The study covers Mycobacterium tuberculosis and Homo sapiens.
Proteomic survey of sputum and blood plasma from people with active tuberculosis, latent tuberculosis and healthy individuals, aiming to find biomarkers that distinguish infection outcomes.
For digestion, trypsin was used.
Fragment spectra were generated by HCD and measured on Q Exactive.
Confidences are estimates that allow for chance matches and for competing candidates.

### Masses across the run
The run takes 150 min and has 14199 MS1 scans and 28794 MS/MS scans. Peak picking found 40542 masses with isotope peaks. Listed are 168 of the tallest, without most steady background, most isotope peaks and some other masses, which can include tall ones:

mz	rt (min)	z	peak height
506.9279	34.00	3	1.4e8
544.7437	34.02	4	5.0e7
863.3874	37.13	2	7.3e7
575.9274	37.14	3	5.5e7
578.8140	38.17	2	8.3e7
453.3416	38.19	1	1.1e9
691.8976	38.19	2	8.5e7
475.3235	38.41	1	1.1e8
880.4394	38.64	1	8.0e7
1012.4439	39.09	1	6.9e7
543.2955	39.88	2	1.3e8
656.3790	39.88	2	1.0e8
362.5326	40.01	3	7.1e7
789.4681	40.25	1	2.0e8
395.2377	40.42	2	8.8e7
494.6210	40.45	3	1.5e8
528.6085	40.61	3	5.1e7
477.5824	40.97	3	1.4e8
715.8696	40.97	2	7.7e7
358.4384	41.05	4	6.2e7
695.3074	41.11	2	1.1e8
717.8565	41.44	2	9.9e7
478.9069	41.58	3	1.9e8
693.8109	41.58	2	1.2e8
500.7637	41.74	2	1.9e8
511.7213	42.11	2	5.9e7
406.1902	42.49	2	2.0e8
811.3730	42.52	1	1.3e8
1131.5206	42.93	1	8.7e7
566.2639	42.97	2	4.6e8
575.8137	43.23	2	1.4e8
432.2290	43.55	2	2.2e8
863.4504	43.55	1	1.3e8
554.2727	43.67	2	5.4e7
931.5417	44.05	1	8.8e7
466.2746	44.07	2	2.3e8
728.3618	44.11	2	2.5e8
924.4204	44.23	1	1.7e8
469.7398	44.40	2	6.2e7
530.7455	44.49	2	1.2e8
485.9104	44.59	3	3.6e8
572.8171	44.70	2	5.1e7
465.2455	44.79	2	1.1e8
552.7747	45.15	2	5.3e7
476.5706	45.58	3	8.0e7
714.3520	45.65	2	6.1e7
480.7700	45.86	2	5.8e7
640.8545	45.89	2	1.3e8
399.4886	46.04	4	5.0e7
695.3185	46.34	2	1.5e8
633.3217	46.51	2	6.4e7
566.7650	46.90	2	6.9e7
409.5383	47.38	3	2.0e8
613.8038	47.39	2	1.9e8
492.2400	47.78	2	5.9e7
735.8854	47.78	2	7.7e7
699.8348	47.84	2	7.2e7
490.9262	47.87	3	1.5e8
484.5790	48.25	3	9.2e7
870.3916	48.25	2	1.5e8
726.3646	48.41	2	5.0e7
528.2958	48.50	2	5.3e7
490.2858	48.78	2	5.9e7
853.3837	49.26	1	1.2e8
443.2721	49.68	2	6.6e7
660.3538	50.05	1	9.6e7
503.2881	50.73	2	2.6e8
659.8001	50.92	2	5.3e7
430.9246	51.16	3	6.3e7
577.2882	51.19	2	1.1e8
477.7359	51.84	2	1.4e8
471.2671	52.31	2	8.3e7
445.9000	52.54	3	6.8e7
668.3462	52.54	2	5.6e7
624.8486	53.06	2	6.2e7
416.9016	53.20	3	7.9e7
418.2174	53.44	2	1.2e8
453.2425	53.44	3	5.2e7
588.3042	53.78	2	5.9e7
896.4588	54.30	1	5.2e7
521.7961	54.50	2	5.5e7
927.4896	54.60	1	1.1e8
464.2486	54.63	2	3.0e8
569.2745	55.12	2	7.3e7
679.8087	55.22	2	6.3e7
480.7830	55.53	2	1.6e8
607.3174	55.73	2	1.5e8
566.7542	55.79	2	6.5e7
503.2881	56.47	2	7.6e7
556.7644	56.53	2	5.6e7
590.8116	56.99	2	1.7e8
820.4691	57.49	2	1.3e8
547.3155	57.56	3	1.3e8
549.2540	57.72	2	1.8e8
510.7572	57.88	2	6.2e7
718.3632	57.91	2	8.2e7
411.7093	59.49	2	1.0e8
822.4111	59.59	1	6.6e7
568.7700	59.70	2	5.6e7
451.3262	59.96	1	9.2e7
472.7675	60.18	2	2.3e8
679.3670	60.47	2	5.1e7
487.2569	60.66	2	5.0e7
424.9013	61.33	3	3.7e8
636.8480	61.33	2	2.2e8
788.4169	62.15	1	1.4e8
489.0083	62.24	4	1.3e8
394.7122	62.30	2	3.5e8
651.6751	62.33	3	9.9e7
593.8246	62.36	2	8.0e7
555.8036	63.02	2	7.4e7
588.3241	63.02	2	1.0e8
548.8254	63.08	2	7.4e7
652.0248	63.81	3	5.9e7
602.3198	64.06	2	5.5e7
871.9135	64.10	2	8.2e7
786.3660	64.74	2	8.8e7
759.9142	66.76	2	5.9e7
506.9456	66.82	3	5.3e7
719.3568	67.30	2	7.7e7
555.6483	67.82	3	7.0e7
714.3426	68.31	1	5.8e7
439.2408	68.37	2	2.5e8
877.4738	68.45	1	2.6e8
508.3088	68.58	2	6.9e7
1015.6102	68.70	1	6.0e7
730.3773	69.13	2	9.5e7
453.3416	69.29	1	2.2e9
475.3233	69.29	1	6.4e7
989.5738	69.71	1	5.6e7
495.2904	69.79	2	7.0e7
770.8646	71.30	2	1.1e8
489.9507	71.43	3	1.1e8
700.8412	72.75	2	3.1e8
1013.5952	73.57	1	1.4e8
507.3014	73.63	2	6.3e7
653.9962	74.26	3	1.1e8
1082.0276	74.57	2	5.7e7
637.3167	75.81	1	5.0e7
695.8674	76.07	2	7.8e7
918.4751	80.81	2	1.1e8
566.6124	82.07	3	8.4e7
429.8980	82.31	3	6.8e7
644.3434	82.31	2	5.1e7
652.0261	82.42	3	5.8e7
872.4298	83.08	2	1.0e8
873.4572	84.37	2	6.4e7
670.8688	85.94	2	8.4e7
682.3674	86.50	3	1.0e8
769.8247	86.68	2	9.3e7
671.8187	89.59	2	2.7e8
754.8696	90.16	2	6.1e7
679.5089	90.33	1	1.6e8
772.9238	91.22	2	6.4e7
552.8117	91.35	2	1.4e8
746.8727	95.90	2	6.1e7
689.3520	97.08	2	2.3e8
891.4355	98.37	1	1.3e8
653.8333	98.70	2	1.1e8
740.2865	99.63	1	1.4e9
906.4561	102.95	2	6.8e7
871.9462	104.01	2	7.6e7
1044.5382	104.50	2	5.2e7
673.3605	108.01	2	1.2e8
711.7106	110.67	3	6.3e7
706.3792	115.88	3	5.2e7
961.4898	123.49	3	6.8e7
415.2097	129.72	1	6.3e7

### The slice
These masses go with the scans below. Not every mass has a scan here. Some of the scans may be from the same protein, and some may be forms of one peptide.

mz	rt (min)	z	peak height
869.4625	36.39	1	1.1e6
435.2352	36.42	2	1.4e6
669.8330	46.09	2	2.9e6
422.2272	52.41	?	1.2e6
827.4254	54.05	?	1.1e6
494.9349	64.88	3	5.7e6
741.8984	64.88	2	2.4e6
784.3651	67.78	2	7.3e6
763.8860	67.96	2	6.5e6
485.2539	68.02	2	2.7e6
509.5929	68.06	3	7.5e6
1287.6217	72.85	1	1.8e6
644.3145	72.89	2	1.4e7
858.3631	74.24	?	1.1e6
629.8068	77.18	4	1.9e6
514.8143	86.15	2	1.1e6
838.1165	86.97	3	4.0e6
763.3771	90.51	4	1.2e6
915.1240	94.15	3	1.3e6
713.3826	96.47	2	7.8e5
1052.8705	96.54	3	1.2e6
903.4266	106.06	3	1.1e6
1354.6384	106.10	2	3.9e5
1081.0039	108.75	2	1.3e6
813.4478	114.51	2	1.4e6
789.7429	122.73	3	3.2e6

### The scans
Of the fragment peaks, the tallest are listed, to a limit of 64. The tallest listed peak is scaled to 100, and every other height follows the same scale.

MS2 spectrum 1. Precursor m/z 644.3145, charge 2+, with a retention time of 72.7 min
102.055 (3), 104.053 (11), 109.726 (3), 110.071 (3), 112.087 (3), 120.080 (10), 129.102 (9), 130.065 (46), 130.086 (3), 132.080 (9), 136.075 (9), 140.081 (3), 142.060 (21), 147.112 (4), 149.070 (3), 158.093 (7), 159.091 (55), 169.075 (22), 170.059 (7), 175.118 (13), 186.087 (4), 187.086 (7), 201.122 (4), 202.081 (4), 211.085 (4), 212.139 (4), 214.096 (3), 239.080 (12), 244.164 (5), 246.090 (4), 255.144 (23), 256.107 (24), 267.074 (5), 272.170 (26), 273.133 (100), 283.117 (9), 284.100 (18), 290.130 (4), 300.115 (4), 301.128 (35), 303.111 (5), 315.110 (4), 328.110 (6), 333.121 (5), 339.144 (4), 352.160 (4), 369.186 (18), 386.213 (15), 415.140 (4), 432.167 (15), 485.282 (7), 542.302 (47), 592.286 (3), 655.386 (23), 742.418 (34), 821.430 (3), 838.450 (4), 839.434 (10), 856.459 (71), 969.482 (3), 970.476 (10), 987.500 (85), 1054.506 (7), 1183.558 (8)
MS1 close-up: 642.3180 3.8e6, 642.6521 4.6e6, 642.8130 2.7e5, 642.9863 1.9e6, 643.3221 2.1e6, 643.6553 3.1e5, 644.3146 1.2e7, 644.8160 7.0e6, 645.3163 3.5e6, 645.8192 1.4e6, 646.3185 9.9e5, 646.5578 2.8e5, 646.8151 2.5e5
Match: NWMNSLGVNPR
Chance of being right: 99%
Competing matches: -
Protein: Plastin-2 (LCP1, P13796)
Assignments: 175.12 -> y1, 272.17 -> y2, 386.21 -> y3, 485.28 -> y4, 542.30 -> y5, 655.39 -> y6, 742.42 -> y7, 856.46 -> y8, 987.50 -> y9, 301.13 -> b2, 432.17 -> b3, 158.09 -> y1-NH3, 255.14 -> y2-NH3, 369.19 -> y3-NH3, 838.45 -> y8-H2O, 839.43 -> y8-NH3, 969.48 -> y9-H2O, 970.48 -> y9-NH3, 283.12 -> b2-H2O, 284.10 -> b2-NH3, 415.14 -> b3-NH3, 273.13 -> a2, 201.12 -> internal SL, 202.08 -> internal NS, 246.09 -> internal MN, 315.11 -> internal MNS-H2O, 333.12 -> internal MNS, 104.05 -> imm(M), 112.09 -> imm(R-NH3), 159.09 -> imm(W)

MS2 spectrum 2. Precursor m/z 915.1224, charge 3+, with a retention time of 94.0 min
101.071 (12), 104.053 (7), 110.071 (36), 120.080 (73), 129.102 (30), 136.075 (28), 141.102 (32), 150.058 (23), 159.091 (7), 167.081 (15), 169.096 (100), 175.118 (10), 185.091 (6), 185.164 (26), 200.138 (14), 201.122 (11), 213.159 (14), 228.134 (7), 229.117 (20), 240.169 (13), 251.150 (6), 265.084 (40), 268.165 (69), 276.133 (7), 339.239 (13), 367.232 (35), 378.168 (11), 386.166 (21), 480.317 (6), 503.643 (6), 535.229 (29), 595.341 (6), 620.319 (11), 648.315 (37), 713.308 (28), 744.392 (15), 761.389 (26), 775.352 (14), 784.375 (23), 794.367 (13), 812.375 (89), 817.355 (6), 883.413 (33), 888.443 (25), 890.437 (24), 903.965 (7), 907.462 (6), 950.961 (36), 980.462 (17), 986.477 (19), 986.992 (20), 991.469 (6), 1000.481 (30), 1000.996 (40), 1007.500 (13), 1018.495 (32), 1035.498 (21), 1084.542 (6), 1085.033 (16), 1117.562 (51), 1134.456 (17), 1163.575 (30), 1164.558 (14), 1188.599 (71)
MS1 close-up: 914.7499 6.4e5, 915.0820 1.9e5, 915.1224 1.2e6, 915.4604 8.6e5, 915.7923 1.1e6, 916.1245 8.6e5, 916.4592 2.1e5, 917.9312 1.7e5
Match: AYYHLLEQVAPKGDEEGVPAVVIDM
Chance of being right: 99%
Competing matches: -
Protein: Plastin-2 (LCP1, P13796)
Assignments: 150.06 -> y1, 265.08 -> y2, 378.17 -> y3, 744.39 -> y7, 535.23 -> b4, 648.32 -> b5, 761.39 -> b6, 890.44 -> b7, 1018.50 -> b8, 1117.56 -> b9, 1188.60 -> b10, 950.96 -> b17++, 1000.48 -> b18++, 1084.54 -> b20++, 620.32 -> a5, 268.17 -> internal VAP, 367.23 -> internal VPAV, 480.32 -> internal PAVVI, 595.34 -> internal PAVVID, 101.07 -> imm(Q), 104.05 -> imm(M), 110.07 -> imm(H), 136.08 -> imm(Y)

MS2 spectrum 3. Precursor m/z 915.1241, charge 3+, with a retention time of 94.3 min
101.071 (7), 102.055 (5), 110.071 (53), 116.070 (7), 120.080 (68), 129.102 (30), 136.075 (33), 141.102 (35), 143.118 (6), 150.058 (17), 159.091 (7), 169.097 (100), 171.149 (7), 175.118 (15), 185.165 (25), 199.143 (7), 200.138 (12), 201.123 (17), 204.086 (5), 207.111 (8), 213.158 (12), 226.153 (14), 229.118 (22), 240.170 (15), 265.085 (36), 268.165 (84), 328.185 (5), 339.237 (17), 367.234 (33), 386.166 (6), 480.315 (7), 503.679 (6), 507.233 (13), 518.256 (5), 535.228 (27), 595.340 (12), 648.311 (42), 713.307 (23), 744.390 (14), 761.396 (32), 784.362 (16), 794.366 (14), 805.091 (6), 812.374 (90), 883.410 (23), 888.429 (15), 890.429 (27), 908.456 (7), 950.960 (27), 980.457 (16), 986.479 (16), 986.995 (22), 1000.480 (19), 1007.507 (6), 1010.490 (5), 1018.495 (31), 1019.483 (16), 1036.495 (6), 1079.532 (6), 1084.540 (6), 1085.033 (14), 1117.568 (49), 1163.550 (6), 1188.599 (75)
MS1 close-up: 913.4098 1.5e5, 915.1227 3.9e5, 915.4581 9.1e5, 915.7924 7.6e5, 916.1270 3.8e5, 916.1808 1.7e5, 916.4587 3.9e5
Same precursor as scan 2 and at about the same time. Shared peaks include that scan's b9, b10, b17++, b18++, b20++, y1, y2 and y7.
Match: AYYHLLEQVAPKGDEEGVPAVVIDM
Chance of being right: 99%
Competing matches: -
Protein: Plastin-2 (LCP1, P13796)
Assignments: 150.06 -> y1, 265.09 -> y2, 744.39 -> y7, 535.23 -> b4, 648.31 -> b5, 761.40 -> b6, 890.43 -> b7, 1018.50 -> b8, 1117.57 -> b9, 1188.60 -> b10, 950.96 -> b17++, 1000.48 -> b18++, 1084.54 -> b20++, 207.11 -> a2, 507.23 -> a4, 268.17 -> internal VAP, 328.19 -> internal VID, 367.23 -> internal VPAV, 480.32 -> internal PAVVI, 595.34 -> internal PAVVID, 101.07 -> imm(Q), 102.06 -> imm(E), 110.07 -> imm(H), 136.08 -> imm(Y), 1085.03 -> b20++ M+1

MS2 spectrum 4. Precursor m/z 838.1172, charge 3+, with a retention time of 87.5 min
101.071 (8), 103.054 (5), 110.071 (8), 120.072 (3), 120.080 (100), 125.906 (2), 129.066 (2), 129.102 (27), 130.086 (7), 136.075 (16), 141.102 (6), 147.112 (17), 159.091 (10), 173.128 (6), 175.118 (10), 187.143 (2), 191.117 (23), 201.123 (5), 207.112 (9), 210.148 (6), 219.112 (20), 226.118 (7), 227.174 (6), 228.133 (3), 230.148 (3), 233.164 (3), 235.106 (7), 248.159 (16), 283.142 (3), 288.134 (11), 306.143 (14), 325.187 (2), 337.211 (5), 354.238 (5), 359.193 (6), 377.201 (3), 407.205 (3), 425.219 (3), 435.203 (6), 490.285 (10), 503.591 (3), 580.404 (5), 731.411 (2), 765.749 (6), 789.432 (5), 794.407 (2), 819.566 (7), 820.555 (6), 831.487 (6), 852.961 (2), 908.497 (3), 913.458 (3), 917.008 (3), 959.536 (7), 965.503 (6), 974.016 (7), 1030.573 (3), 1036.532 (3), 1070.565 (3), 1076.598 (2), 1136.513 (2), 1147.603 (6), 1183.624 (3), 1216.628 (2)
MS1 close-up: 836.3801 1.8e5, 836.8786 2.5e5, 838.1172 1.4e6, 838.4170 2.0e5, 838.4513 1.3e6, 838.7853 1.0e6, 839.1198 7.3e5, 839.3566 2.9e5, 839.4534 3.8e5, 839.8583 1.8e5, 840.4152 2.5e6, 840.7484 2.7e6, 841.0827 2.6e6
Match: FASFIDKVQFLEQQNKVLETK
Chance of being right: 99%
Competing matches: -
Protein: Keratin, type II cytoskeletal 4 (KRT4, P19013) (or a close relative), a common contaminant
Assignments: 147.11 -> y1, 248.16 -> y2, 377.20 -> y3, 490.29 -> y4, 831.49 -> y7, 959.54 -> y8, 1216.63 -> y10, 974.02 -> y16++, 1030.57 -> y17++, 1147.60 -> y19++, 219.11 -> b2, 306.14 -> b3, 908.50 -> b8, 1036.53 -> b9, 1183.62 -> b10, 129.10 -> y1-H2O, 130.09 -> y1-NH3, 230.15 -> y2-H2O, 359.19 -> y3-H2O, 1070.57 -> y9-NH3, 794.41 -> y13-NH3++, 965.50 -> y16-NH3++, 288.13 -> b3-H2O, 435.20 -> b4-H2O, 191.12 -> a2, 207.11 -> internal SF-CO, 228.13 -> internal VQ, 235.11 -> internal SF, 101.07 -> imm(Q), 120.08 -> imm(F)

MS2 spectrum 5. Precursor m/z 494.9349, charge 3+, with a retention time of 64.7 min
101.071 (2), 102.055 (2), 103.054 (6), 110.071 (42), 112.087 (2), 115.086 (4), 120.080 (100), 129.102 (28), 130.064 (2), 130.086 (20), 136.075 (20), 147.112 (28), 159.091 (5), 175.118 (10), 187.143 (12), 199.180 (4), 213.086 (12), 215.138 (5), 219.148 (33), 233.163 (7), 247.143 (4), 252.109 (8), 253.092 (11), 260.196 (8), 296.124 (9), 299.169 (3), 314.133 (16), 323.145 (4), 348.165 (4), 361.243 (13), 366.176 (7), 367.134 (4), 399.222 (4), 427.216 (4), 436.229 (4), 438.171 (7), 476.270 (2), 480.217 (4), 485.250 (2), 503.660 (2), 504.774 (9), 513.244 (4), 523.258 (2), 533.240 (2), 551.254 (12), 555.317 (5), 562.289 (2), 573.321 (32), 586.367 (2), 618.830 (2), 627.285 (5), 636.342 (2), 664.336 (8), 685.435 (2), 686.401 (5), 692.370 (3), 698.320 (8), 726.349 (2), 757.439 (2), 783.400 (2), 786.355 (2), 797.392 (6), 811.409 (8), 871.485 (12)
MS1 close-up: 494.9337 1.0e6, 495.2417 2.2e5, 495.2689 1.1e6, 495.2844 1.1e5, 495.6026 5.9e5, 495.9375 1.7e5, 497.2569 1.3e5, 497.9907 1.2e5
Match: VFLDHNALPDTLK
Chance of being right: 99%
Competing matches: -
Protein: Integrin beta-2 (ITGB2, P05107)
Assignments: 147.11 -> y1, 260.20 -> y2, 361.24 -> y3, 476.27 -> y4, 573.32 -> y5, 686.40 -> y6, 757.44 -> y7, 871.49 -> y8, 504.77 -> y9++, 562.29 -> y10++, 618.83 -> y11++, 692.37 -> y12++, 247.14 -> b2, 726.35 -> b6, 797.39 -> b7, 129.10 -> y1-H2O, 130.09 -> y1-NH3, 555.32 -> y5-H2O, 219.15 -> a2, 187.14 -> internal TL-CO, 213.09 -> internal PD, 215.14 -> internal TL, 252.11 -> internal HN, 253.09 -> internal DH, 296.12 -> internal PDT-H2O, 299.17 -> internal NAL, 314.13 -> internal PDT, 323.15 -> internal HNA, 366.18 -> internal LDH, 367.13 -> internal DHN, 427.22 -> internal LPDT, 436.23 -> internal HNAL, 438.17 -> internal DHNA, 480.22 -> internal LDHN, 513.24 -> internal FLDH, 110.07 -> imm(H), 120.08 -> imm(F)

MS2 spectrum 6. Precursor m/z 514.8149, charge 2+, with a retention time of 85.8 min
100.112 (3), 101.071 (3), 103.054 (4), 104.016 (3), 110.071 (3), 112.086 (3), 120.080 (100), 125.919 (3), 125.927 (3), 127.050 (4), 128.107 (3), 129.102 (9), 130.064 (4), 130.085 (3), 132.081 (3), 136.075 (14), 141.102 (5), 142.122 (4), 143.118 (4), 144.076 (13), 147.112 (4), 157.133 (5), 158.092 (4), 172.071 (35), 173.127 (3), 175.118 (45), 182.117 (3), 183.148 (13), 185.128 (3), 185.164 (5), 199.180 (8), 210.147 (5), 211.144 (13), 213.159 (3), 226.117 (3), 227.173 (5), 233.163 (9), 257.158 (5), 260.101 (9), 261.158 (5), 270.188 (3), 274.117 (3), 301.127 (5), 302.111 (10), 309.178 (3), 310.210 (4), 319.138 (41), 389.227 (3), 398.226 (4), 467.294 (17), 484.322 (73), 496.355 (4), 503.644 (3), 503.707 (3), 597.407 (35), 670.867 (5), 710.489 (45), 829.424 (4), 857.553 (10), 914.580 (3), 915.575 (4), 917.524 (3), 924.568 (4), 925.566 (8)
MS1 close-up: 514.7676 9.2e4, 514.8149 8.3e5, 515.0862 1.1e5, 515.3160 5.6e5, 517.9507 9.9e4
Match: NGFLLPLVR
Chance of being right: 99%
Competing matches: -
Protein: Eosinophil peroxidase (EPX, P11678)
Assignments: 175.12 -> y1, 484.32 -> y4, 597.41 -> y5, 710.49 -> y6, 857.55 -> y7, 914.58 -> y8, 172.07 -> b2, 319.14 -> b3, 158.09 -> y1-NH3, 257.16 -> y2-NH3, 467.29 -> y4-NH3, 301.13 -> b3-H2O, 302.11 -> b3-NH3, 144.08 -> a2, 183.15 -> internal LP-CO, 185.16 -> internal LV-CO, 199.18 -> internal LL-CO, 211.14 -> internal LP, 213.16 -> internal LV, 227.17 -> internal LL, 233.16 -> internal FL-CO, 261.16 -> internal FL, 310.21 -> internal PLV, 112.09 -> imm(R-NH3), 120.08 -> imm(F)

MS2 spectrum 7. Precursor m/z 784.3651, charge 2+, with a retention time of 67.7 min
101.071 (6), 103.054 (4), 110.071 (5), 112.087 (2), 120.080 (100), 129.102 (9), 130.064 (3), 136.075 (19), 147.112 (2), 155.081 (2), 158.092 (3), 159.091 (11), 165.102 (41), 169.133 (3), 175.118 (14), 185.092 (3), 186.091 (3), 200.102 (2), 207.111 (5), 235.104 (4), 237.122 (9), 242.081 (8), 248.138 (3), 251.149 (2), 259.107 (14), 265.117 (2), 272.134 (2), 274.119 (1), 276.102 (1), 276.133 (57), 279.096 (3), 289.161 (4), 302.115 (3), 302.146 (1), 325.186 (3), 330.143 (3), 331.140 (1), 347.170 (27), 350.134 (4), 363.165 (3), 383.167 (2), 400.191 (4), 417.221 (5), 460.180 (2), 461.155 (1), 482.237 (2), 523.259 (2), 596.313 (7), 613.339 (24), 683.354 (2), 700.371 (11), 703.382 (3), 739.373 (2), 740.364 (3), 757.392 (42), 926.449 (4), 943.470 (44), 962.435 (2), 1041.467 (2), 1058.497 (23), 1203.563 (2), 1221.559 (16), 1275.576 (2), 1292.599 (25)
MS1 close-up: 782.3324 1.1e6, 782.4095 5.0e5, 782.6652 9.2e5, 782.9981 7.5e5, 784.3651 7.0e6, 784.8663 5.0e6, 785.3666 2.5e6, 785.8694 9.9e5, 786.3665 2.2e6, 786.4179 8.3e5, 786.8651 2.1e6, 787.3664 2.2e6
Match: FQAYDWGSPVQNR
Chance of being right: 99%
Competing matches: -
Protein: Gastric triacylglycerol lipase (LIPF, P07098)
Assignments: 175.12 -> y1, 289.16 -> y2, 417.22 -> y3, 613.34 -> y5, 700.37 -> y6, 757.39 -> y7, 943.47 -> y8, 1058.50 -> y9, 1221.56 -> y10, 1292.60 -> y11, 276.13 -> b2, 347.17 -> b3, 158.09 -> y1-NH3, 272.13 -> y2-NH3, 400.19 -> y3-NH3, 596.31 -> y5-NH3, 740.36 -> y7-NH3, 926.45 -> y8-NH3, 1041.47 -> y9-NH3, 1275.58 -> y11-NH3, 259.11 -> b2-NH3, 330.14 -> b3-NH3, 248.14 -> a2, 185.09 -> internal SP, 200.10 -> internal QA, 279.10 -> internal YD, 325.19 -> internal PVQ, 331.14 -> internal WGS, 350.13 -> internal AYD, 363.17 -> internal QAY, 101.07 -> imm(Q), 112.09 -> imm(R-NH3), 120.08 -> imm(F), 136.08 -> imm(Y), 159.09 -> imm(W)

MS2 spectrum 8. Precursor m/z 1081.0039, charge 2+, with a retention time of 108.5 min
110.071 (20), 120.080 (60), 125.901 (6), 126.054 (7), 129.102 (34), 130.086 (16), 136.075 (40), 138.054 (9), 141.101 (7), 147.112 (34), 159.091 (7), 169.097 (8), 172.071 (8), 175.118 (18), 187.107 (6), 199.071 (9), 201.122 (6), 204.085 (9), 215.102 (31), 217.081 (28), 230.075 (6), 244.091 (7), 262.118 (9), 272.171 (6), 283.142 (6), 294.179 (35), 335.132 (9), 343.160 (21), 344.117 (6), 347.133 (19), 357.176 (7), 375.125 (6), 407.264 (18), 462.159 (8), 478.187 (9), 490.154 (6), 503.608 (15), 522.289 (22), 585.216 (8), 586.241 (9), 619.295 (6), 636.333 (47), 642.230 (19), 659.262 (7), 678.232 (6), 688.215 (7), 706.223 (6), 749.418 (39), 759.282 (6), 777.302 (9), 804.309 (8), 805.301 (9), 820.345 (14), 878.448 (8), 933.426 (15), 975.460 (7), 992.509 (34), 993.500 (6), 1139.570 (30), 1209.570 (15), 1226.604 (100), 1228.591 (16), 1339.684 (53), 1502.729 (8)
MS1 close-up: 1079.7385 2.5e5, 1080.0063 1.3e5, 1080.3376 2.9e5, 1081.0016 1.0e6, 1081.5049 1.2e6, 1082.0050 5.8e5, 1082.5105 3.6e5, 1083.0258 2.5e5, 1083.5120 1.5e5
Match: VDTDGNGYISFNELNDLFK
Chance of being right: 99%
Competing matches: -
Protein: Plastin-2 (LCP1, P13796)
Assignments: 147.11 -> y1, 294.18 -> y2, 407.26 -> y3, 522.29 -> y4, 636.33 -> y5, 749.42 -> y6, 878.45 -> y7, 992.51 -> y8, 1139.57 -> y9, 1226.60 -> y10, 1339.68 -> y11, 1502.73 -> y12, 215.10 -> b2, 659.26 -> b7, 129.10 -> y1-H2O, 130.09 -> y1-NH3, 975.46 -> y8-NH3, 1209.57 -> y10-NH3, 585.22 -> b6-NH3, 642.23 -> b7-NH3, 804.31 -> b8-H2O, 805.30 -> b8-NH3, 187.11 -> a2, 172.07 -> internal GN, 199.07 -> internal DT-H2O, 201.12 -> internal IS, 217.08 -> internal DT, 230.08 -> internal ND, 244.09 -> internal NE, 262.12 -> internal FN, 335.13 -> internal NGY, 343.16 -> internal LND, 344.12 -> internal DGNG, 357.18 -> internal NEL, 120.08 -> imm(F), 136.08 -> imm(Y)

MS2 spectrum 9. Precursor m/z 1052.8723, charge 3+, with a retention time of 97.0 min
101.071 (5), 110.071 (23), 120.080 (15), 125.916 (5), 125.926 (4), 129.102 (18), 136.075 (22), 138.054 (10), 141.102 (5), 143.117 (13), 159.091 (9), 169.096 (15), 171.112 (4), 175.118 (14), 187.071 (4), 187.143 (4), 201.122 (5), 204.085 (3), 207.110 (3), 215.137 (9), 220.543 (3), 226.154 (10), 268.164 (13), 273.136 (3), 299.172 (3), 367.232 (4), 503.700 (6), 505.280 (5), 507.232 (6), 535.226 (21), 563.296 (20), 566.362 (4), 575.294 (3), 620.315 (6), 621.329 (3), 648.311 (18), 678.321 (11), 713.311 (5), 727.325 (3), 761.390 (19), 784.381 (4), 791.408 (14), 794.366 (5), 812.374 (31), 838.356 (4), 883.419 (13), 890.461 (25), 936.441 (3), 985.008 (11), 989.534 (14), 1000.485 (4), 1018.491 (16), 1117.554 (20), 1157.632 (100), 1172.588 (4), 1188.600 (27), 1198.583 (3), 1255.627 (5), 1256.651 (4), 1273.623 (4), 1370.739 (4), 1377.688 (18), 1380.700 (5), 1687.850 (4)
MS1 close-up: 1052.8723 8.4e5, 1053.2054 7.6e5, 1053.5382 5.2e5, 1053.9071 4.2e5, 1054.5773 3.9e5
Against scan 3, the neutral mass is about 413.24 Da heavier. The peaks in common include that scan's b4, b5, b6, b8, b9, b10 and b18++. Shifted by that mass: that scan's y1 to 563.30 (y5 here), y2 to 678.32 (y6 here), y7 to 1157.63 (y11 here).
Match: AYYHLLEQVAPKGDEEGVPAVVIDMSGLR
Chance of being right: 90%
Competing matches: -
Protein: Plastin-2 (LCP1, P13796)
Assignments: 175.12 -> y1, 563.30 -> y5, 678.32 -> y6, 791.41 -> y7, 890.46 -> y8, 989.53 -> y9, 1157.63 -> y11, 985.01 -> y19++, 1198.58 -> y23++, 535.23 -> b4, 648.31 -> b5, 761.39 -> b6, 1018.49 -> b8, 1117.55 -> b9, 1188.60 -> b10, 1000.49 -> b18++, 784.38 -> b14-H2O++, 207.11 -> a2, 507.23 -> a4, 620.32 -> a5, 141.10 -> internal AP-CO, 143.12 -> internal VA-CO, 169.10 -> internal AP, 171.11 -> internal VA, 187.07 -> internal EG, 226.15 -> internal PK, 268.16 -> internal VAP, 299.17 -> internal QVA, 367.23 -> internal VPAV, 101.07 -> imm(Q), 110.07 -> imm(H), 136.08 -> imm(Y)

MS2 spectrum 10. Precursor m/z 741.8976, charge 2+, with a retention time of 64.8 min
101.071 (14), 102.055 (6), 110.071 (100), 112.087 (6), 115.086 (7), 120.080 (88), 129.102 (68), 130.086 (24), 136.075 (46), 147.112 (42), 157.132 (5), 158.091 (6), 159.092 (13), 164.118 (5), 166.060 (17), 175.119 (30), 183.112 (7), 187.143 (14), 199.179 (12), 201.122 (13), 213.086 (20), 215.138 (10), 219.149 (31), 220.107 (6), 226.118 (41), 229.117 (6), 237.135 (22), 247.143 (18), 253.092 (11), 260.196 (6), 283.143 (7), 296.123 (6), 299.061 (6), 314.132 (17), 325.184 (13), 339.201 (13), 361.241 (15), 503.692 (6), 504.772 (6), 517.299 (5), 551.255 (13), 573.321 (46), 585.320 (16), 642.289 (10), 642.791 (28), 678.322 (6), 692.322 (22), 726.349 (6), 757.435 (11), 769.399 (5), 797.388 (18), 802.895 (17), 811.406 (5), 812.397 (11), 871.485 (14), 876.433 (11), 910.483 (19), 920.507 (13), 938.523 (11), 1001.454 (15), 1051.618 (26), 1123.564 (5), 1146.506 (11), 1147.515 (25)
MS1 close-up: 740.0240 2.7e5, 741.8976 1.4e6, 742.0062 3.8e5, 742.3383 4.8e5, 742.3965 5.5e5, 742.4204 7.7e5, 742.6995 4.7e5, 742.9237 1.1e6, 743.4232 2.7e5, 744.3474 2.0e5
Same neutral mass as scan 5, in a different charge state and at about the same time. The peaks in common include that scan's b7, y1, y2, y3, y5, y7, y8 and y9++.
Match: VFLDHNALPDTLK
Chance of being right: 99%
Competing matches: -
Protein: Integrin beta-2 (ITGB2, P05107)
Assignments: 147.11 -> y1, 260.20 -> y2, 361.24 -> y3, 573.32 -> y5, 757.44 -> y7, 871.49 -> y8, 504.77 -> y9++, 1123.56 -> y10, 247.14 -> b2, 726.35 -> b6, 797.39 -> b7, 910.48 -> b8, 129.10 -> y1-H2O, 130.09 -> y1-NH3, 219.15 -> a2, 769.40 -> a7, 296.12 -> internal PDT-H2O, 314.13 -> internal PDT, 110.07 -> imm(H), 120.08 -> imm(F)

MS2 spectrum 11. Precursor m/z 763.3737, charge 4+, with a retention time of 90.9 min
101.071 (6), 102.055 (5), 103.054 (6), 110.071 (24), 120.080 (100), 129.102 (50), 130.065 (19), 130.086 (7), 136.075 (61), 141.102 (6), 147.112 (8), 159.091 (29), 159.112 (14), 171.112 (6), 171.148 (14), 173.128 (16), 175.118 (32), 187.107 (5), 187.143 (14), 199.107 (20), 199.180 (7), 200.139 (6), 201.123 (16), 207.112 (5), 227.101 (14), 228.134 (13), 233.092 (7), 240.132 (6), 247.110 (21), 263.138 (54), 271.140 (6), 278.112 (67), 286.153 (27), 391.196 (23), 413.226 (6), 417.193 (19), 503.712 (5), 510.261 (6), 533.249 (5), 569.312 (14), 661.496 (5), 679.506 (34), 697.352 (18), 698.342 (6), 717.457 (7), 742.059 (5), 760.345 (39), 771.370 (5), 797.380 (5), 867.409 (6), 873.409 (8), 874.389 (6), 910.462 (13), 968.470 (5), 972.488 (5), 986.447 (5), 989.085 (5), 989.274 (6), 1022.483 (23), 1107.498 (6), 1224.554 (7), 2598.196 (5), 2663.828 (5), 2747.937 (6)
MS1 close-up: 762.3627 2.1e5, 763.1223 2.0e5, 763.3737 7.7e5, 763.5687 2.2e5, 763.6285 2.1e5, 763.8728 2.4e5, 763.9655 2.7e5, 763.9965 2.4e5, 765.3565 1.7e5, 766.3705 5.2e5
Match: VFLDHNALPDTLKVTYDSFCSNGVTHR via the M+1 peak
Chance of being right: 45%
Competing matches: VFLDHNALPDTLKVTYDSFCSN(deam)GVTHR [40%]
A deamidated peptide is hard to tell from a heavier isotope of the unmodified one.
Protein: Integrin beta-2 (ITGB2, P05107)
Assignments (first sequence): 175.12 -> y1, 413.23 -> y3, 207.11 -> y3++, 569.31 -> y5, 873.41 -> y8, 1107.50 -> y10, 797.38 -> b7, 910.46 -> b8, 271.14 -> internal NGV, 110.07 -> imm(H), 120.08 -> imm(F), 136.08 -> imm(Y)

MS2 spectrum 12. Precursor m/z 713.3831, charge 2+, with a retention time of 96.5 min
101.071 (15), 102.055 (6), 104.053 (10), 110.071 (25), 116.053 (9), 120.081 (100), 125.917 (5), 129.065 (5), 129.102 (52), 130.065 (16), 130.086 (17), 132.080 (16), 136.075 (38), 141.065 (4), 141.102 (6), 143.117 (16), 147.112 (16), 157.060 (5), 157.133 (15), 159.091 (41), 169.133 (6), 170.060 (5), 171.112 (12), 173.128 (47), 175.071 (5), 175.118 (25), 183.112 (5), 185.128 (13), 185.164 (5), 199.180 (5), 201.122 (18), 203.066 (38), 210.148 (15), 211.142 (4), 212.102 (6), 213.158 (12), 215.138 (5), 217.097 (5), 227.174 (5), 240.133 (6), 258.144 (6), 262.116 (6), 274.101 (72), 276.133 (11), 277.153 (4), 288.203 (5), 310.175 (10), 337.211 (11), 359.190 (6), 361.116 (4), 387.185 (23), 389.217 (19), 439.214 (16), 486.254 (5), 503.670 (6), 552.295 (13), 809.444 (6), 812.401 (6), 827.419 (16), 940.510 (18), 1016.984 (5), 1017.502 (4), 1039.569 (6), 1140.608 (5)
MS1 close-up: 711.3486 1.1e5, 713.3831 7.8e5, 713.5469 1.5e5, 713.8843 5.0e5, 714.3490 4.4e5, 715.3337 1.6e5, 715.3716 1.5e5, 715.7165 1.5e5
Match: SDALVIFQLYEK
Chance of being right: 99%
Competing matches: -
Protein: Plastin-2 (LCP1, P13796)
Assignments: 147.11 -> y1, 439.21 -> y3, 552.30 -> y4, 827.42 -> y6, 940.51 -> y7, 1039.57 -> y8, 203.07 -> b2, 274.10 -> b3, 387.19 -> b4, 486.25 -> b5, 129.10 -> y1-H2O, 130.09 -> y1-NH3, 258.14 -> y2-H2O, 175.07 -> a2, 359.19 -> a4, 157.13 -> internal AL-CO, 185.13 -> internal AL, 185.16 -> internal LV-CO, 213.16 -> internal LV, 276.13 -> internal FQ, 277.15 -> internal LY, 389.22 -> internal IFQ, 101.07 -> imm(Q), 102.06 -> imm(E), 120.08 -> imm(F), 136.08 -> imm(Y)

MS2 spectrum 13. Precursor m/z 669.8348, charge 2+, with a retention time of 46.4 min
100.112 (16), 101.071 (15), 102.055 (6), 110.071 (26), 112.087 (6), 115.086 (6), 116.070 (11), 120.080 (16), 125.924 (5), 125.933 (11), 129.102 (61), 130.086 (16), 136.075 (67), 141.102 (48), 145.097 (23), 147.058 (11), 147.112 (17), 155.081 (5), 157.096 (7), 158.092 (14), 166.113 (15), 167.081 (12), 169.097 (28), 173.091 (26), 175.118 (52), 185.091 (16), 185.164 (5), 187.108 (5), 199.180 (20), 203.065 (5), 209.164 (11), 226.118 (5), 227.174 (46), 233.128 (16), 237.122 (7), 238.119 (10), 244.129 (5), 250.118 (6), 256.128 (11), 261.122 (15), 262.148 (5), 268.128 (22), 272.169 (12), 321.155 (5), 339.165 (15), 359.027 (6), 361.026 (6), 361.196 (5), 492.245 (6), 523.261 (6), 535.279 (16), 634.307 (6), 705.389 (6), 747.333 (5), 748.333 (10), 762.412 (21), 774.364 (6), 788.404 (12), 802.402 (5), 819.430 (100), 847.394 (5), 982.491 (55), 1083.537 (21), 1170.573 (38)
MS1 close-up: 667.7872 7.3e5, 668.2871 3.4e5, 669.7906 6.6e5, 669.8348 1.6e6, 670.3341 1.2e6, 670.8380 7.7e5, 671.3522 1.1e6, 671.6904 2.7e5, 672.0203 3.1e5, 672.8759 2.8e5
Match: APSTYGGGLSVSSR
Chance of being right: 99%
Competing matches: -
Protein: Keratin, type I cytoskeletal 16 (KRT16, P08779) (or a close relative), a common contaminant
Assignments: 175.12 -> y1, 262.15 -> y2, 535.28 -> y5, 705.39 -> y7, 762.41 -> y8, 819.43 -> y9, 982.49 -> y10, 1083.54 -> y11, 1170.57 -> y12, 634.31 -> y13++, 169.10 -> b2, 256.13 -> b3, 158.09 -> y1-NH3, 802.40 -> y9-NH3, 238.12 -> b3-H2O, 339.17 -> b4-H2O, 141.10 -> a2, 157.10 -> internal PS-CO, 167.08 -> internal PS-H2O, 185.09 -> internal PS, 187.11 -> internal SV, 112.09 -> imm(R-NH3), 136.08 -> imm(Y)

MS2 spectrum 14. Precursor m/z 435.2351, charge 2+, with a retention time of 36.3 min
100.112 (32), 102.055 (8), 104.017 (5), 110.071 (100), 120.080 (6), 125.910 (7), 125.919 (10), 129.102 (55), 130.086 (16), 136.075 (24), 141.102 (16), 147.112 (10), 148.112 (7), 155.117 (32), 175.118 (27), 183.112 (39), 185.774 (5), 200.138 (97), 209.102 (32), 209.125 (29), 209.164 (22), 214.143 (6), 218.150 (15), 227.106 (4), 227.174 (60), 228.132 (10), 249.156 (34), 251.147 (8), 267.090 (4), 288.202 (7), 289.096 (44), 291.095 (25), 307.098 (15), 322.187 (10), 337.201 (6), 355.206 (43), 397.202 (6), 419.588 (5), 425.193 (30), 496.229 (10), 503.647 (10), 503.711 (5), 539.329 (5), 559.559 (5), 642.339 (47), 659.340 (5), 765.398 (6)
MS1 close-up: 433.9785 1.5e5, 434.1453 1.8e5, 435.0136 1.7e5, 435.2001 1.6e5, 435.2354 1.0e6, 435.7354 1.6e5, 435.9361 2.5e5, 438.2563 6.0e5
Match: NLCAIHAK
Chance of being right: 98%
Competing matches: -
Protein: Histone H3.3 (H3-3A, P84243) (or a close relative)
Assignments: 147.11 -> y1, 218.15 -> y2, 355.21 -> y3, 539.33 -> y5, 642.34 -> y6, 228.13 -> b2, 129.10 -> y1-H2O, 130.09 -> y1-NH3, 200.14 -> a2, 322.19 -> internal AIH, 425.19 -> internal CAIH, 110.07 -> imm(H)

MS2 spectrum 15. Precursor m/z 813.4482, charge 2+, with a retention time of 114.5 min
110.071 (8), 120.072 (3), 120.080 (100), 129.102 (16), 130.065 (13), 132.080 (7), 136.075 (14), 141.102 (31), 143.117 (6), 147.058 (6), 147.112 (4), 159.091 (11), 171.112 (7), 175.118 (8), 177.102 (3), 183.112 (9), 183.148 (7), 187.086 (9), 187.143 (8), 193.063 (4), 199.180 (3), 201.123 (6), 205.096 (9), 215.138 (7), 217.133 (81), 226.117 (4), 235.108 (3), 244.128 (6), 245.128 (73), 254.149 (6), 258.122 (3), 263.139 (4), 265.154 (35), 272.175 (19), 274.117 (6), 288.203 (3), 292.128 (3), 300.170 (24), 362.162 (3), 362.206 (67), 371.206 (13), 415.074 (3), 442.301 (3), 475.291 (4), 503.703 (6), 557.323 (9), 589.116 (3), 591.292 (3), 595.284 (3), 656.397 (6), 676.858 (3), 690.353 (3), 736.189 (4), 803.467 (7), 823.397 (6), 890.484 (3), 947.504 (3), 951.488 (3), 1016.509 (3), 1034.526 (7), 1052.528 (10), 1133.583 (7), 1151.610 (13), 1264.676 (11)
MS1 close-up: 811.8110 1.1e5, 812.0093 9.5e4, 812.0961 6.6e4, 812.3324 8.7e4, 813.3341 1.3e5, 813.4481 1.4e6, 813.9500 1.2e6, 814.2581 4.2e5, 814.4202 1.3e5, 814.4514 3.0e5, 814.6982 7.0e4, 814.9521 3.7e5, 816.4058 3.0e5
Match: IGFGSFVDKTVLPFV
Chance of being right: 99%
Competing matches: -
Protein: Integrin beta-2 (ITGB2, P05107) (or a close relative)
Assignments: 265.15 -> y2, 362.21 -> y3, 475.29 -> y4, 171.11 -> b2, 823.40 -> b8, 951.49 -> b9, 1052.53 -> b10, 1151.61 -> b11, 1264.68 -> b12, 300.17 -> b3-H2O, 591.29 -> b6-H2O, 690.35 -> b7-H2O, 1034.53 -> b10-H2O, 143.12 -> a2, 274.12 -> internal FGS-H2O, 292.13 -> internal FGS, 442.30 -> internal KTVL, 120.08 -> imm(F)

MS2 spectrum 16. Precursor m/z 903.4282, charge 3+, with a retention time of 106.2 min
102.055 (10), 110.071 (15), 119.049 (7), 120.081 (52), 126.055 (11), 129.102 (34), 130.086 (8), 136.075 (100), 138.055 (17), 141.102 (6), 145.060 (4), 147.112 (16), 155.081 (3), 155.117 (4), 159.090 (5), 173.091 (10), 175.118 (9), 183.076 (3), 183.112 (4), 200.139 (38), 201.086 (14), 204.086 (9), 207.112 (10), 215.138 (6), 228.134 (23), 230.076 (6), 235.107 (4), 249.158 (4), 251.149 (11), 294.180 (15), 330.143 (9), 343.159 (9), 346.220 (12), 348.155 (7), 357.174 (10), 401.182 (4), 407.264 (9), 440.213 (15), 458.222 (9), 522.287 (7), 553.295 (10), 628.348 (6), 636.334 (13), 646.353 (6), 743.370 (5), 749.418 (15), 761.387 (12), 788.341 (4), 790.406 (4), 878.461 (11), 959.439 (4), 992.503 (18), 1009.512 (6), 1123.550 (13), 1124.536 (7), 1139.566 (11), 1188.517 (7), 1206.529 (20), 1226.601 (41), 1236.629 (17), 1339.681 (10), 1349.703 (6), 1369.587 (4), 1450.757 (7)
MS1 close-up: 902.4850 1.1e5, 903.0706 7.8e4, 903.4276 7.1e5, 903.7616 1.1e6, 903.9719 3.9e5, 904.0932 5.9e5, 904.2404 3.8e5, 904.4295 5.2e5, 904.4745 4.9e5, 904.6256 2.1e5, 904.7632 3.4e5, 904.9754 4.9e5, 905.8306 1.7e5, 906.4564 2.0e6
Against scan 8, the neutral mass is about 547.27 Da heavier. Recurring here: scan 8's y4, y5, y6, y7, y8, y9, y10 and y11. Moved by the same mass: scan 8's b7 to 1206.53 (b12 here).
Match: EAFAKVDTDGN(deam)GYISFNELNDLFK
Chance of being right: 90%
Competing matches: -
Protein: Plastin-2 (LCP1, P13796)
Assignments: 147.11 -> y1, 294.18 -> y2, 407.26 -> y3, 522.29 -> y4, 636.33 -> y5, 749.42 -> y6, 878.46 -> y7, 992.50 -> y8, 1139.57 -> y9, 1226.60 -> y10, 1339.68 -> y11, 201.09 -> b2, 348.16 -> b3, 646.35 -> b6, 761.39 -> b7, 1206.53 -> b12, 1369.59 -> b13, 129.10 -> y1-H2O, 130.09 -> y1-NH3, 183.08 -> b2-H2O, 330.14 -> b3-H2O, 401.18 -> b4-H2O, 628.35 -> b6-H2O, 743.37 -> b7-H2O, 959.44 -> b9-H2O, 1188.52 -> b12-H2O, 102.06 -> a1, 173.09 -> a2, 200.14 -> internal AK, 207.11 -> internal SF-CO, 228.13 -> internal LN, 230.08 -> internal ND, 235.11 -> internal SF, 343.16 -> internal LND, 357.17 -> internal NEL, 120.08 -> imm(F), 136.08 -> imm(Y)

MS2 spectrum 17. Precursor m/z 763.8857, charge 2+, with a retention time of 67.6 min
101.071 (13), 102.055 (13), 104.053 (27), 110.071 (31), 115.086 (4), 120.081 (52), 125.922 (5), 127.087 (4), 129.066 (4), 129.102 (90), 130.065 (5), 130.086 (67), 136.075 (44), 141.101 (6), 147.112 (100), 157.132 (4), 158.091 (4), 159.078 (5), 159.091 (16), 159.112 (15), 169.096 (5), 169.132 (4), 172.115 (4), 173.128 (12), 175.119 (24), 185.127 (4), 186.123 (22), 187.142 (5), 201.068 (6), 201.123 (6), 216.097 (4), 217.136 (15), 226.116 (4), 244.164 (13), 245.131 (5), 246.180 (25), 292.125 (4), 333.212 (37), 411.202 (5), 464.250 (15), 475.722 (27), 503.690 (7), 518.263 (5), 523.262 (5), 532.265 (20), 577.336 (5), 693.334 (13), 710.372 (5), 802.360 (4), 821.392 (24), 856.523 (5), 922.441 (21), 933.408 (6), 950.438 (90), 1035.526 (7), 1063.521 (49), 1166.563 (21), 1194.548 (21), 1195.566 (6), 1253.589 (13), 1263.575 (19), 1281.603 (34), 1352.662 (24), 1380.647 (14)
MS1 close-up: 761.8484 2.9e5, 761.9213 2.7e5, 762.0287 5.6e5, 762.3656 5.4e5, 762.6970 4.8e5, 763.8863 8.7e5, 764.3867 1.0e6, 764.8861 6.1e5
Match: MLREYQELMSVK
Chance of being right: 99%
Competing matches: -
Protein: Keratin, type II cytoskeletal 4 (KRT4, P19013) (or a close relative), a common contaminant
Assignments: 147.11 -> y1, 246.18 -> y2, 333.21 -> y3, 464.25 -> y4, 577.34 -> y5, 245.13 -> b2, 693.33 -> b5, 821.39 -> b6, 411.20 -> b6++, 950.44 -> b7, 475.72 -> b7++, 1063.52 -> b8, 532.27 -> b8++, 1281.60 -> b10, 129.10 -> y1-H2O, 130.09 -> y1-NH3, 933.41 -> b7-NH3, 523.26 -> b8-H2O++, 1263.58 -> b10-H2O, 217.14 -> a2, 922.44 -> a7, 1035.53 -> a8, 101.07 -> imm(Q), 102.06 -> imm(E), 104.05 -> imm(M), 136.08 -> imm(Y)

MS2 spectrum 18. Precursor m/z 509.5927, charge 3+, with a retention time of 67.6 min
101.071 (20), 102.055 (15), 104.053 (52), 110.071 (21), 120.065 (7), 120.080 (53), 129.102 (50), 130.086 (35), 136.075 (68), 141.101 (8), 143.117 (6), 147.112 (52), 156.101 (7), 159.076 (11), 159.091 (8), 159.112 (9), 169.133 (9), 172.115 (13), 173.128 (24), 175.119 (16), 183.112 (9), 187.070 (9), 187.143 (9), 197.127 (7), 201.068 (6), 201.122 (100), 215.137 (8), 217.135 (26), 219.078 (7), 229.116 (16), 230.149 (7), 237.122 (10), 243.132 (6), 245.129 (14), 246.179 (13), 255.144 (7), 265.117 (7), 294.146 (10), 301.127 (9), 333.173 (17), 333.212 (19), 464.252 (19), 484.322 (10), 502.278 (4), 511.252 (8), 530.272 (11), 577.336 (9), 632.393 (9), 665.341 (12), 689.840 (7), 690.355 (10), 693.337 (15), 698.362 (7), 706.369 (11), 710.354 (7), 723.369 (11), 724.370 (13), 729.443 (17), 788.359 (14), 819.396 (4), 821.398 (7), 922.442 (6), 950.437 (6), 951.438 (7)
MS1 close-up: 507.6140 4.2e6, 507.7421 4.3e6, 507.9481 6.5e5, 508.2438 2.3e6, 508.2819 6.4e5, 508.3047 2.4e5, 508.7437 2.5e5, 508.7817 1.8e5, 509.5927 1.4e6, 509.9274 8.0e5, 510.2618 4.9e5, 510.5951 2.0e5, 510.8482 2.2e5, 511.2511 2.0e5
Same neutral mass as scan 17, in a different charge state and at about the same time. Recurring here: that scan's b5, b6, b7, y1, y2, y3, y4 and y5.
Match: MLREYQELMSVK
Chance of being right: 99%
Competing matches: -
Protein: Keratin, type II cytoskeletal 4 (KRT4, P19013) (or a close relative), a common contaminant
Assignments: 147.11 -> y1, 246.18 -> y2, 333.21 -> y3, 464.25 -> y4, 577.34 -> y5, 706.37 -> y6, 698.36 -> y11++, 245.13 -> b2, 201.12 -> b3++, 530.27 -> b4, 693.34 -> b5, 821.40 -> b6, 950.44 -> b7, 129.10 -> y1-H2O, 130.09 -> y1-NH3, 217.14 -> a2, 502.28 -> a4, 665.34 -> a5, 922.44 -> a7, 201.07 -> internal MS-H2O, 215.14 -> internal EL-CO, 219.08 -> internal MS, 243.13 -> internal EL, 101.07 -> imm(Q), 102.06 -> imm(E), 104.05 -> imm(M), 136.08 -> imm(Y), 951.44 -> b7 M+1

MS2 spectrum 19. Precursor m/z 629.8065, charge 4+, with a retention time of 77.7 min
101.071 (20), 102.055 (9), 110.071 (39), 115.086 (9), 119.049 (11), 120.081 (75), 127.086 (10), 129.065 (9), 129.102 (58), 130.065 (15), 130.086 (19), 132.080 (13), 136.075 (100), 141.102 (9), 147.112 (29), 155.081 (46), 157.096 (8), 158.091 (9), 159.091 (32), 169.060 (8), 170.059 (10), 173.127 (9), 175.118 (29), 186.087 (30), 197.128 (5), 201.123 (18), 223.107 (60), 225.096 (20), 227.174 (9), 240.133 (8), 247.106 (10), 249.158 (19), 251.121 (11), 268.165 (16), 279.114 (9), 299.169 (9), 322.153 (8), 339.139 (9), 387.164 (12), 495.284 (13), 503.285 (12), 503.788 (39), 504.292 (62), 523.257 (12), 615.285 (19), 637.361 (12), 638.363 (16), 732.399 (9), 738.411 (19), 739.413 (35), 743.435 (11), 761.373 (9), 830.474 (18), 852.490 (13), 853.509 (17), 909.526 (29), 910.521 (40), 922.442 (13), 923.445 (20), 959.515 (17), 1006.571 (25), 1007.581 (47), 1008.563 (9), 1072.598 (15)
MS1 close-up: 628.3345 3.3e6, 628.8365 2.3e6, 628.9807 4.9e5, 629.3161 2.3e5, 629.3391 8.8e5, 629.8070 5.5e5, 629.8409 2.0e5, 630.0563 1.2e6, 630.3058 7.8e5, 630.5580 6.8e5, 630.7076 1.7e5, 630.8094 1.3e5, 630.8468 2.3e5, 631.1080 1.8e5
Match: YLSHNPAGTSVQNMFHWTQAVK
Chance of being right: 60%
Competing matches: -
Protein: Gastric triacylglycerol lipase (LIPF, P07098), if the peptide is right
Assignments: 147.11 -> y1, 732.40 -> y6, 615.29 -> b5, 129.10 -> y1-H2O, 130.09 -> y1-NH3, 923.45 -> b9-H2O, 249.16 -> a2, 299.17 -> internal QAV, 339.14 -> internal SHN, 101.07 -> imm(Q), 110.07 -> imm(H), 120.08 -> imm(F), 136.08 -> imm(Y), 159.09 -> imm(W)

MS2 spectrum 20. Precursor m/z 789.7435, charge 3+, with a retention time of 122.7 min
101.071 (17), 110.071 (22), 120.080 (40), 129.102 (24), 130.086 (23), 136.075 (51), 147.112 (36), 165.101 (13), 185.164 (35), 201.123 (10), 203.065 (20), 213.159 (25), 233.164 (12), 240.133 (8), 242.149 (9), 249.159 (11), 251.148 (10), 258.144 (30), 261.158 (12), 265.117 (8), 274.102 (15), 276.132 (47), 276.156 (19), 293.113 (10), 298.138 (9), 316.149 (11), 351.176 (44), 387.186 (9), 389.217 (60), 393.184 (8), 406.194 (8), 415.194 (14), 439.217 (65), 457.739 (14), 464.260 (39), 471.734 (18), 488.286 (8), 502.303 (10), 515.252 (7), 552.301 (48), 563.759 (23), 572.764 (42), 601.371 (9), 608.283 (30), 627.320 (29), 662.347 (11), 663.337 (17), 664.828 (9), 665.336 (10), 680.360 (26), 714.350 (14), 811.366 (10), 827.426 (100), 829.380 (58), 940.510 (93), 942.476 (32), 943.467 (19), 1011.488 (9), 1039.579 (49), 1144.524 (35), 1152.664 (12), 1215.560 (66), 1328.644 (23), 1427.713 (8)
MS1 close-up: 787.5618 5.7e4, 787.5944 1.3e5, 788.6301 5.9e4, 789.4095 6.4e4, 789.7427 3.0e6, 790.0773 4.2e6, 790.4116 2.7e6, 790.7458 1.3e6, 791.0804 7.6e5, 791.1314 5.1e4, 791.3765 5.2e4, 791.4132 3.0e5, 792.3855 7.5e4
Against scan 12, the neutral mass is about 941.46 Da heavier. The peaks in common include scan 12's y1, y3, y4, y6, y7 and y8. Moved by the same mass: scan 12's b2 to 1144.52 (b10 here), b3 to 1215.56 (b11 here), b4 to 1328.64 (b12 here), b5 to 1427.71 (b13 here).
Match: VNHLYSDLSDALVIFQLYEK
Chance of being right: 99%
Competing matches: -
Protein: Plastin-2 (LCP1, P13796)
Assignments: 147.11 -> y1, 276.16 -> y2, 439.22 -> y3, 552.30 -> y4, 680.36 -> y5, 827.43 -> y6, 940.51 -> y7, 1039.58 -> y8, 1152.66 -> y9, 351.18 -> b3, 464.26 -> b4, 627.32 -> b5, 714.35 -> b6, 829.38 -> b7, 415.19 -> b7++, 471.73 -> b8++, 515.25 -> b9++, 1144.52 -> b10, 572.76 -> b10++, 1215.56 -> b11, 608.28 -> b11++, 1328.64 -> b12, 664.83 -> b12++, 1427.71 -> b13, 129.10 -> y1-H2O, 130.09 -> y1-NH3, 258.14 -> y2-H2O, 662.35 -> y5-H2O, 663.34 -> y5-NH3, 811.37 -> b7-H2O, 1011.49 -> b9-H2O, 563.76 -> b10-H2O++, 185.16 -> internal LV-CO, 201.12 -> internal LS, 203.07 -> internal SD, 213.16 -> internal LV, 233.16 -> internal IF-CO, 242.15 -> internal QL, 251.15 -> internal HL, 261.16 -> internal IF, 265.12 -> internal YE-CO, 274.10 -> internal SDA, 276.13 -> internal FQ, 293.11 -> internal YE, 298.14 -> internal SDL-H2O, 316.15 -> internal SDL, 387.19 -> internal LSDA, 389.22 -> internal IFQ, 406.19 -> internal LYE, 488.29 -> internal VIFQ, 502.30 -> internal IFQL, 101.07 -> imm(Q), 110.07 -> imm(H), 120.08 -> imm(F), 136.08 -> imm(Y)

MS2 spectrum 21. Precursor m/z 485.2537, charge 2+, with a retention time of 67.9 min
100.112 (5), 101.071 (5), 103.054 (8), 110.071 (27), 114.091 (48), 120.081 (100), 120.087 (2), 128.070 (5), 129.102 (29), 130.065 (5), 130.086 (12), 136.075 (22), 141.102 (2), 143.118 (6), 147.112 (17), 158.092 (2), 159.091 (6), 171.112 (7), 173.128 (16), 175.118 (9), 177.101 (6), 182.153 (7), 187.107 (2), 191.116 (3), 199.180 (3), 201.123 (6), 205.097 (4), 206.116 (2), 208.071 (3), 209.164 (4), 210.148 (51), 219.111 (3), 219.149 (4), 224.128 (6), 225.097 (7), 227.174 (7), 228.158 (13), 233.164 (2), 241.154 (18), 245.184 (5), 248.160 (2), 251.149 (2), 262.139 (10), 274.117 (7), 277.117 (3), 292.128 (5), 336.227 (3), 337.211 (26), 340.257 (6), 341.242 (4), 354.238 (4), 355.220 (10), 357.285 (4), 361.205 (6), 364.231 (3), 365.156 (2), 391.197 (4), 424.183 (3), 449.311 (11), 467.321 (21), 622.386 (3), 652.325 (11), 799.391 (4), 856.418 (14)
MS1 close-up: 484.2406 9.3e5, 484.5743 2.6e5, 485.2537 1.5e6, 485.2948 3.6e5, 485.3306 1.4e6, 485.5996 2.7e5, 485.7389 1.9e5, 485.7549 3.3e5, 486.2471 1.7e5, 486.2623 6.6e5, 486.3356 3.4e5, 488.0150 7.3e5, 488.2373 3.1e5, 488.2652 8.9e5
Match: IGFGSFVDK
Chance of being right: 99%
Competing matches: -
Protein: Integrin beta-2 (ITGB2, P05107) (or a close relative)
Assignments: 147.11 -> y1, 262.14 -> y2, 361.21 -> y3, 652.33 -> y6, 799.39 -> y7, 856.42 -> y8, 171.11 -> b2, 129.10 -> y1-H2O, 130.09 -> y1-NH3, 391.20 -> y7-H2O++, 143.12 -> a2, 274.12 -> internal FGS-H2O, 292.13 -> internal FGS, 120.08 -> imm(F)

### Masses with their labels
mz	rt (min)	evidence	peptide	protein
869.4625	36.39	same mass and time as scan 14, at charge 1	NLCAIHAK	H3-3A (or a close relative)
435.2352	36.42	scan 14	NLCAIHAK	H3-3A (or a close relative)
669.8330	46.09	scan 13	APSTYGGGLSVSSR	KRT16 (or a close relative), a contaminant
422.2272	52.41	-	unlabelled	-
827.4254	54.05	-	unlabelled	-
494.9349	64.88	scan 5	VFLDHNALPDTLK	ITGB2
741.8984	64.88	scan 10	VFLDHNALPDTLK	ITGB2
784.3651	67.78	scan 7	FQAYDWGSPVQNR	LIPF
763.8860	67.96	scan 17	MLREYQELMSVK	KRT4 (or a close relative), a contaminant
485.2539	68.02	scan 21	IGFGSFVDK	ITGB2 (or a close relative)
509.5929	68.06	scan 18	MLREYQELMSVK	KRT4 (or a close relative), a contaminant
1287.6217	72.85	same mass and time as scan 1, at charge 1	NWMNSLGVNPR	LCP1
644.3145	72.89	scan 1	NWMNSLGVNPR	LCP1
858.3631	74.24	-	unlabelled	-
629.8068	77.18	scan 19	YLSHNPAGTSVQNMFHWTQAVK (uncertain)	LIPF, if the peptide is right
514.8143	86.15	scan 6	NGFLLPLVR	EPX
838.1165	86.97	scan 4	FASFIDKVQFLEQQNKVLETK	KRT4 (or a close relative), a contaminant
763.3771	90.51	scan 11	VFLDHNALPDTLKVTYDSFCSNGVTHR via the M+1 peak (uncertain)	ITGB2
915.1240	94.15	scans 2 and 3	AYYHLLEQVAPKGDEEGVPAVVIDM	LCP1
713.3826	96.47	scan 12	SDALVIFQLYEK	LCP1
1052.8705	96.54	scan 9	AYYHLLEQVAPKGDEEGVPAVVIDMSGLR	LCP1
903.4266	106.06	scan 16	EAFAKVDTDGN(deam)GYISFNELNDLFK	LCP1
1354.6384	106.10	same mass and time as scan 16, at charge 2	EAFAKVDTDGN(deam)GYISFNELNDLFK	LCP1
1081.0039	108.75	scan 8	VDTDGNGYISFNELNDLFK	LCP1
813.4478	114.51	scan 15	IGFGSFVDKTVLPFV	ITGB2 (or a close relative)
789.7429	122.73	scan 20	VNHLYSDLSDALVIFQLYEK	LCP1

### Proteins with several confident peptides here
- Scans 1, 2, 3, 8, 9, 12, 16 and 20: 7 peptides of Plastin-2 (LCP1, P13796). These scans cover residues 16-39, 298-326 and 402-432 of its 627 residues.
- Scans 4, 17 and 18: 2 peptides of Keratin, type II cytoskeletal 4 (KRT4, P19013), a common contaminant. These scans cover residues 148-168 and 418-429 of its 520 residues.
- Scans 5, 10, 11, 15 and 21: 4 peptides of Integrin beta-2 (ITGB2, P05107). These scans cover residues 166-180 and 367-393 of its 769 residues. 2 of the peptides could also come from a close relative.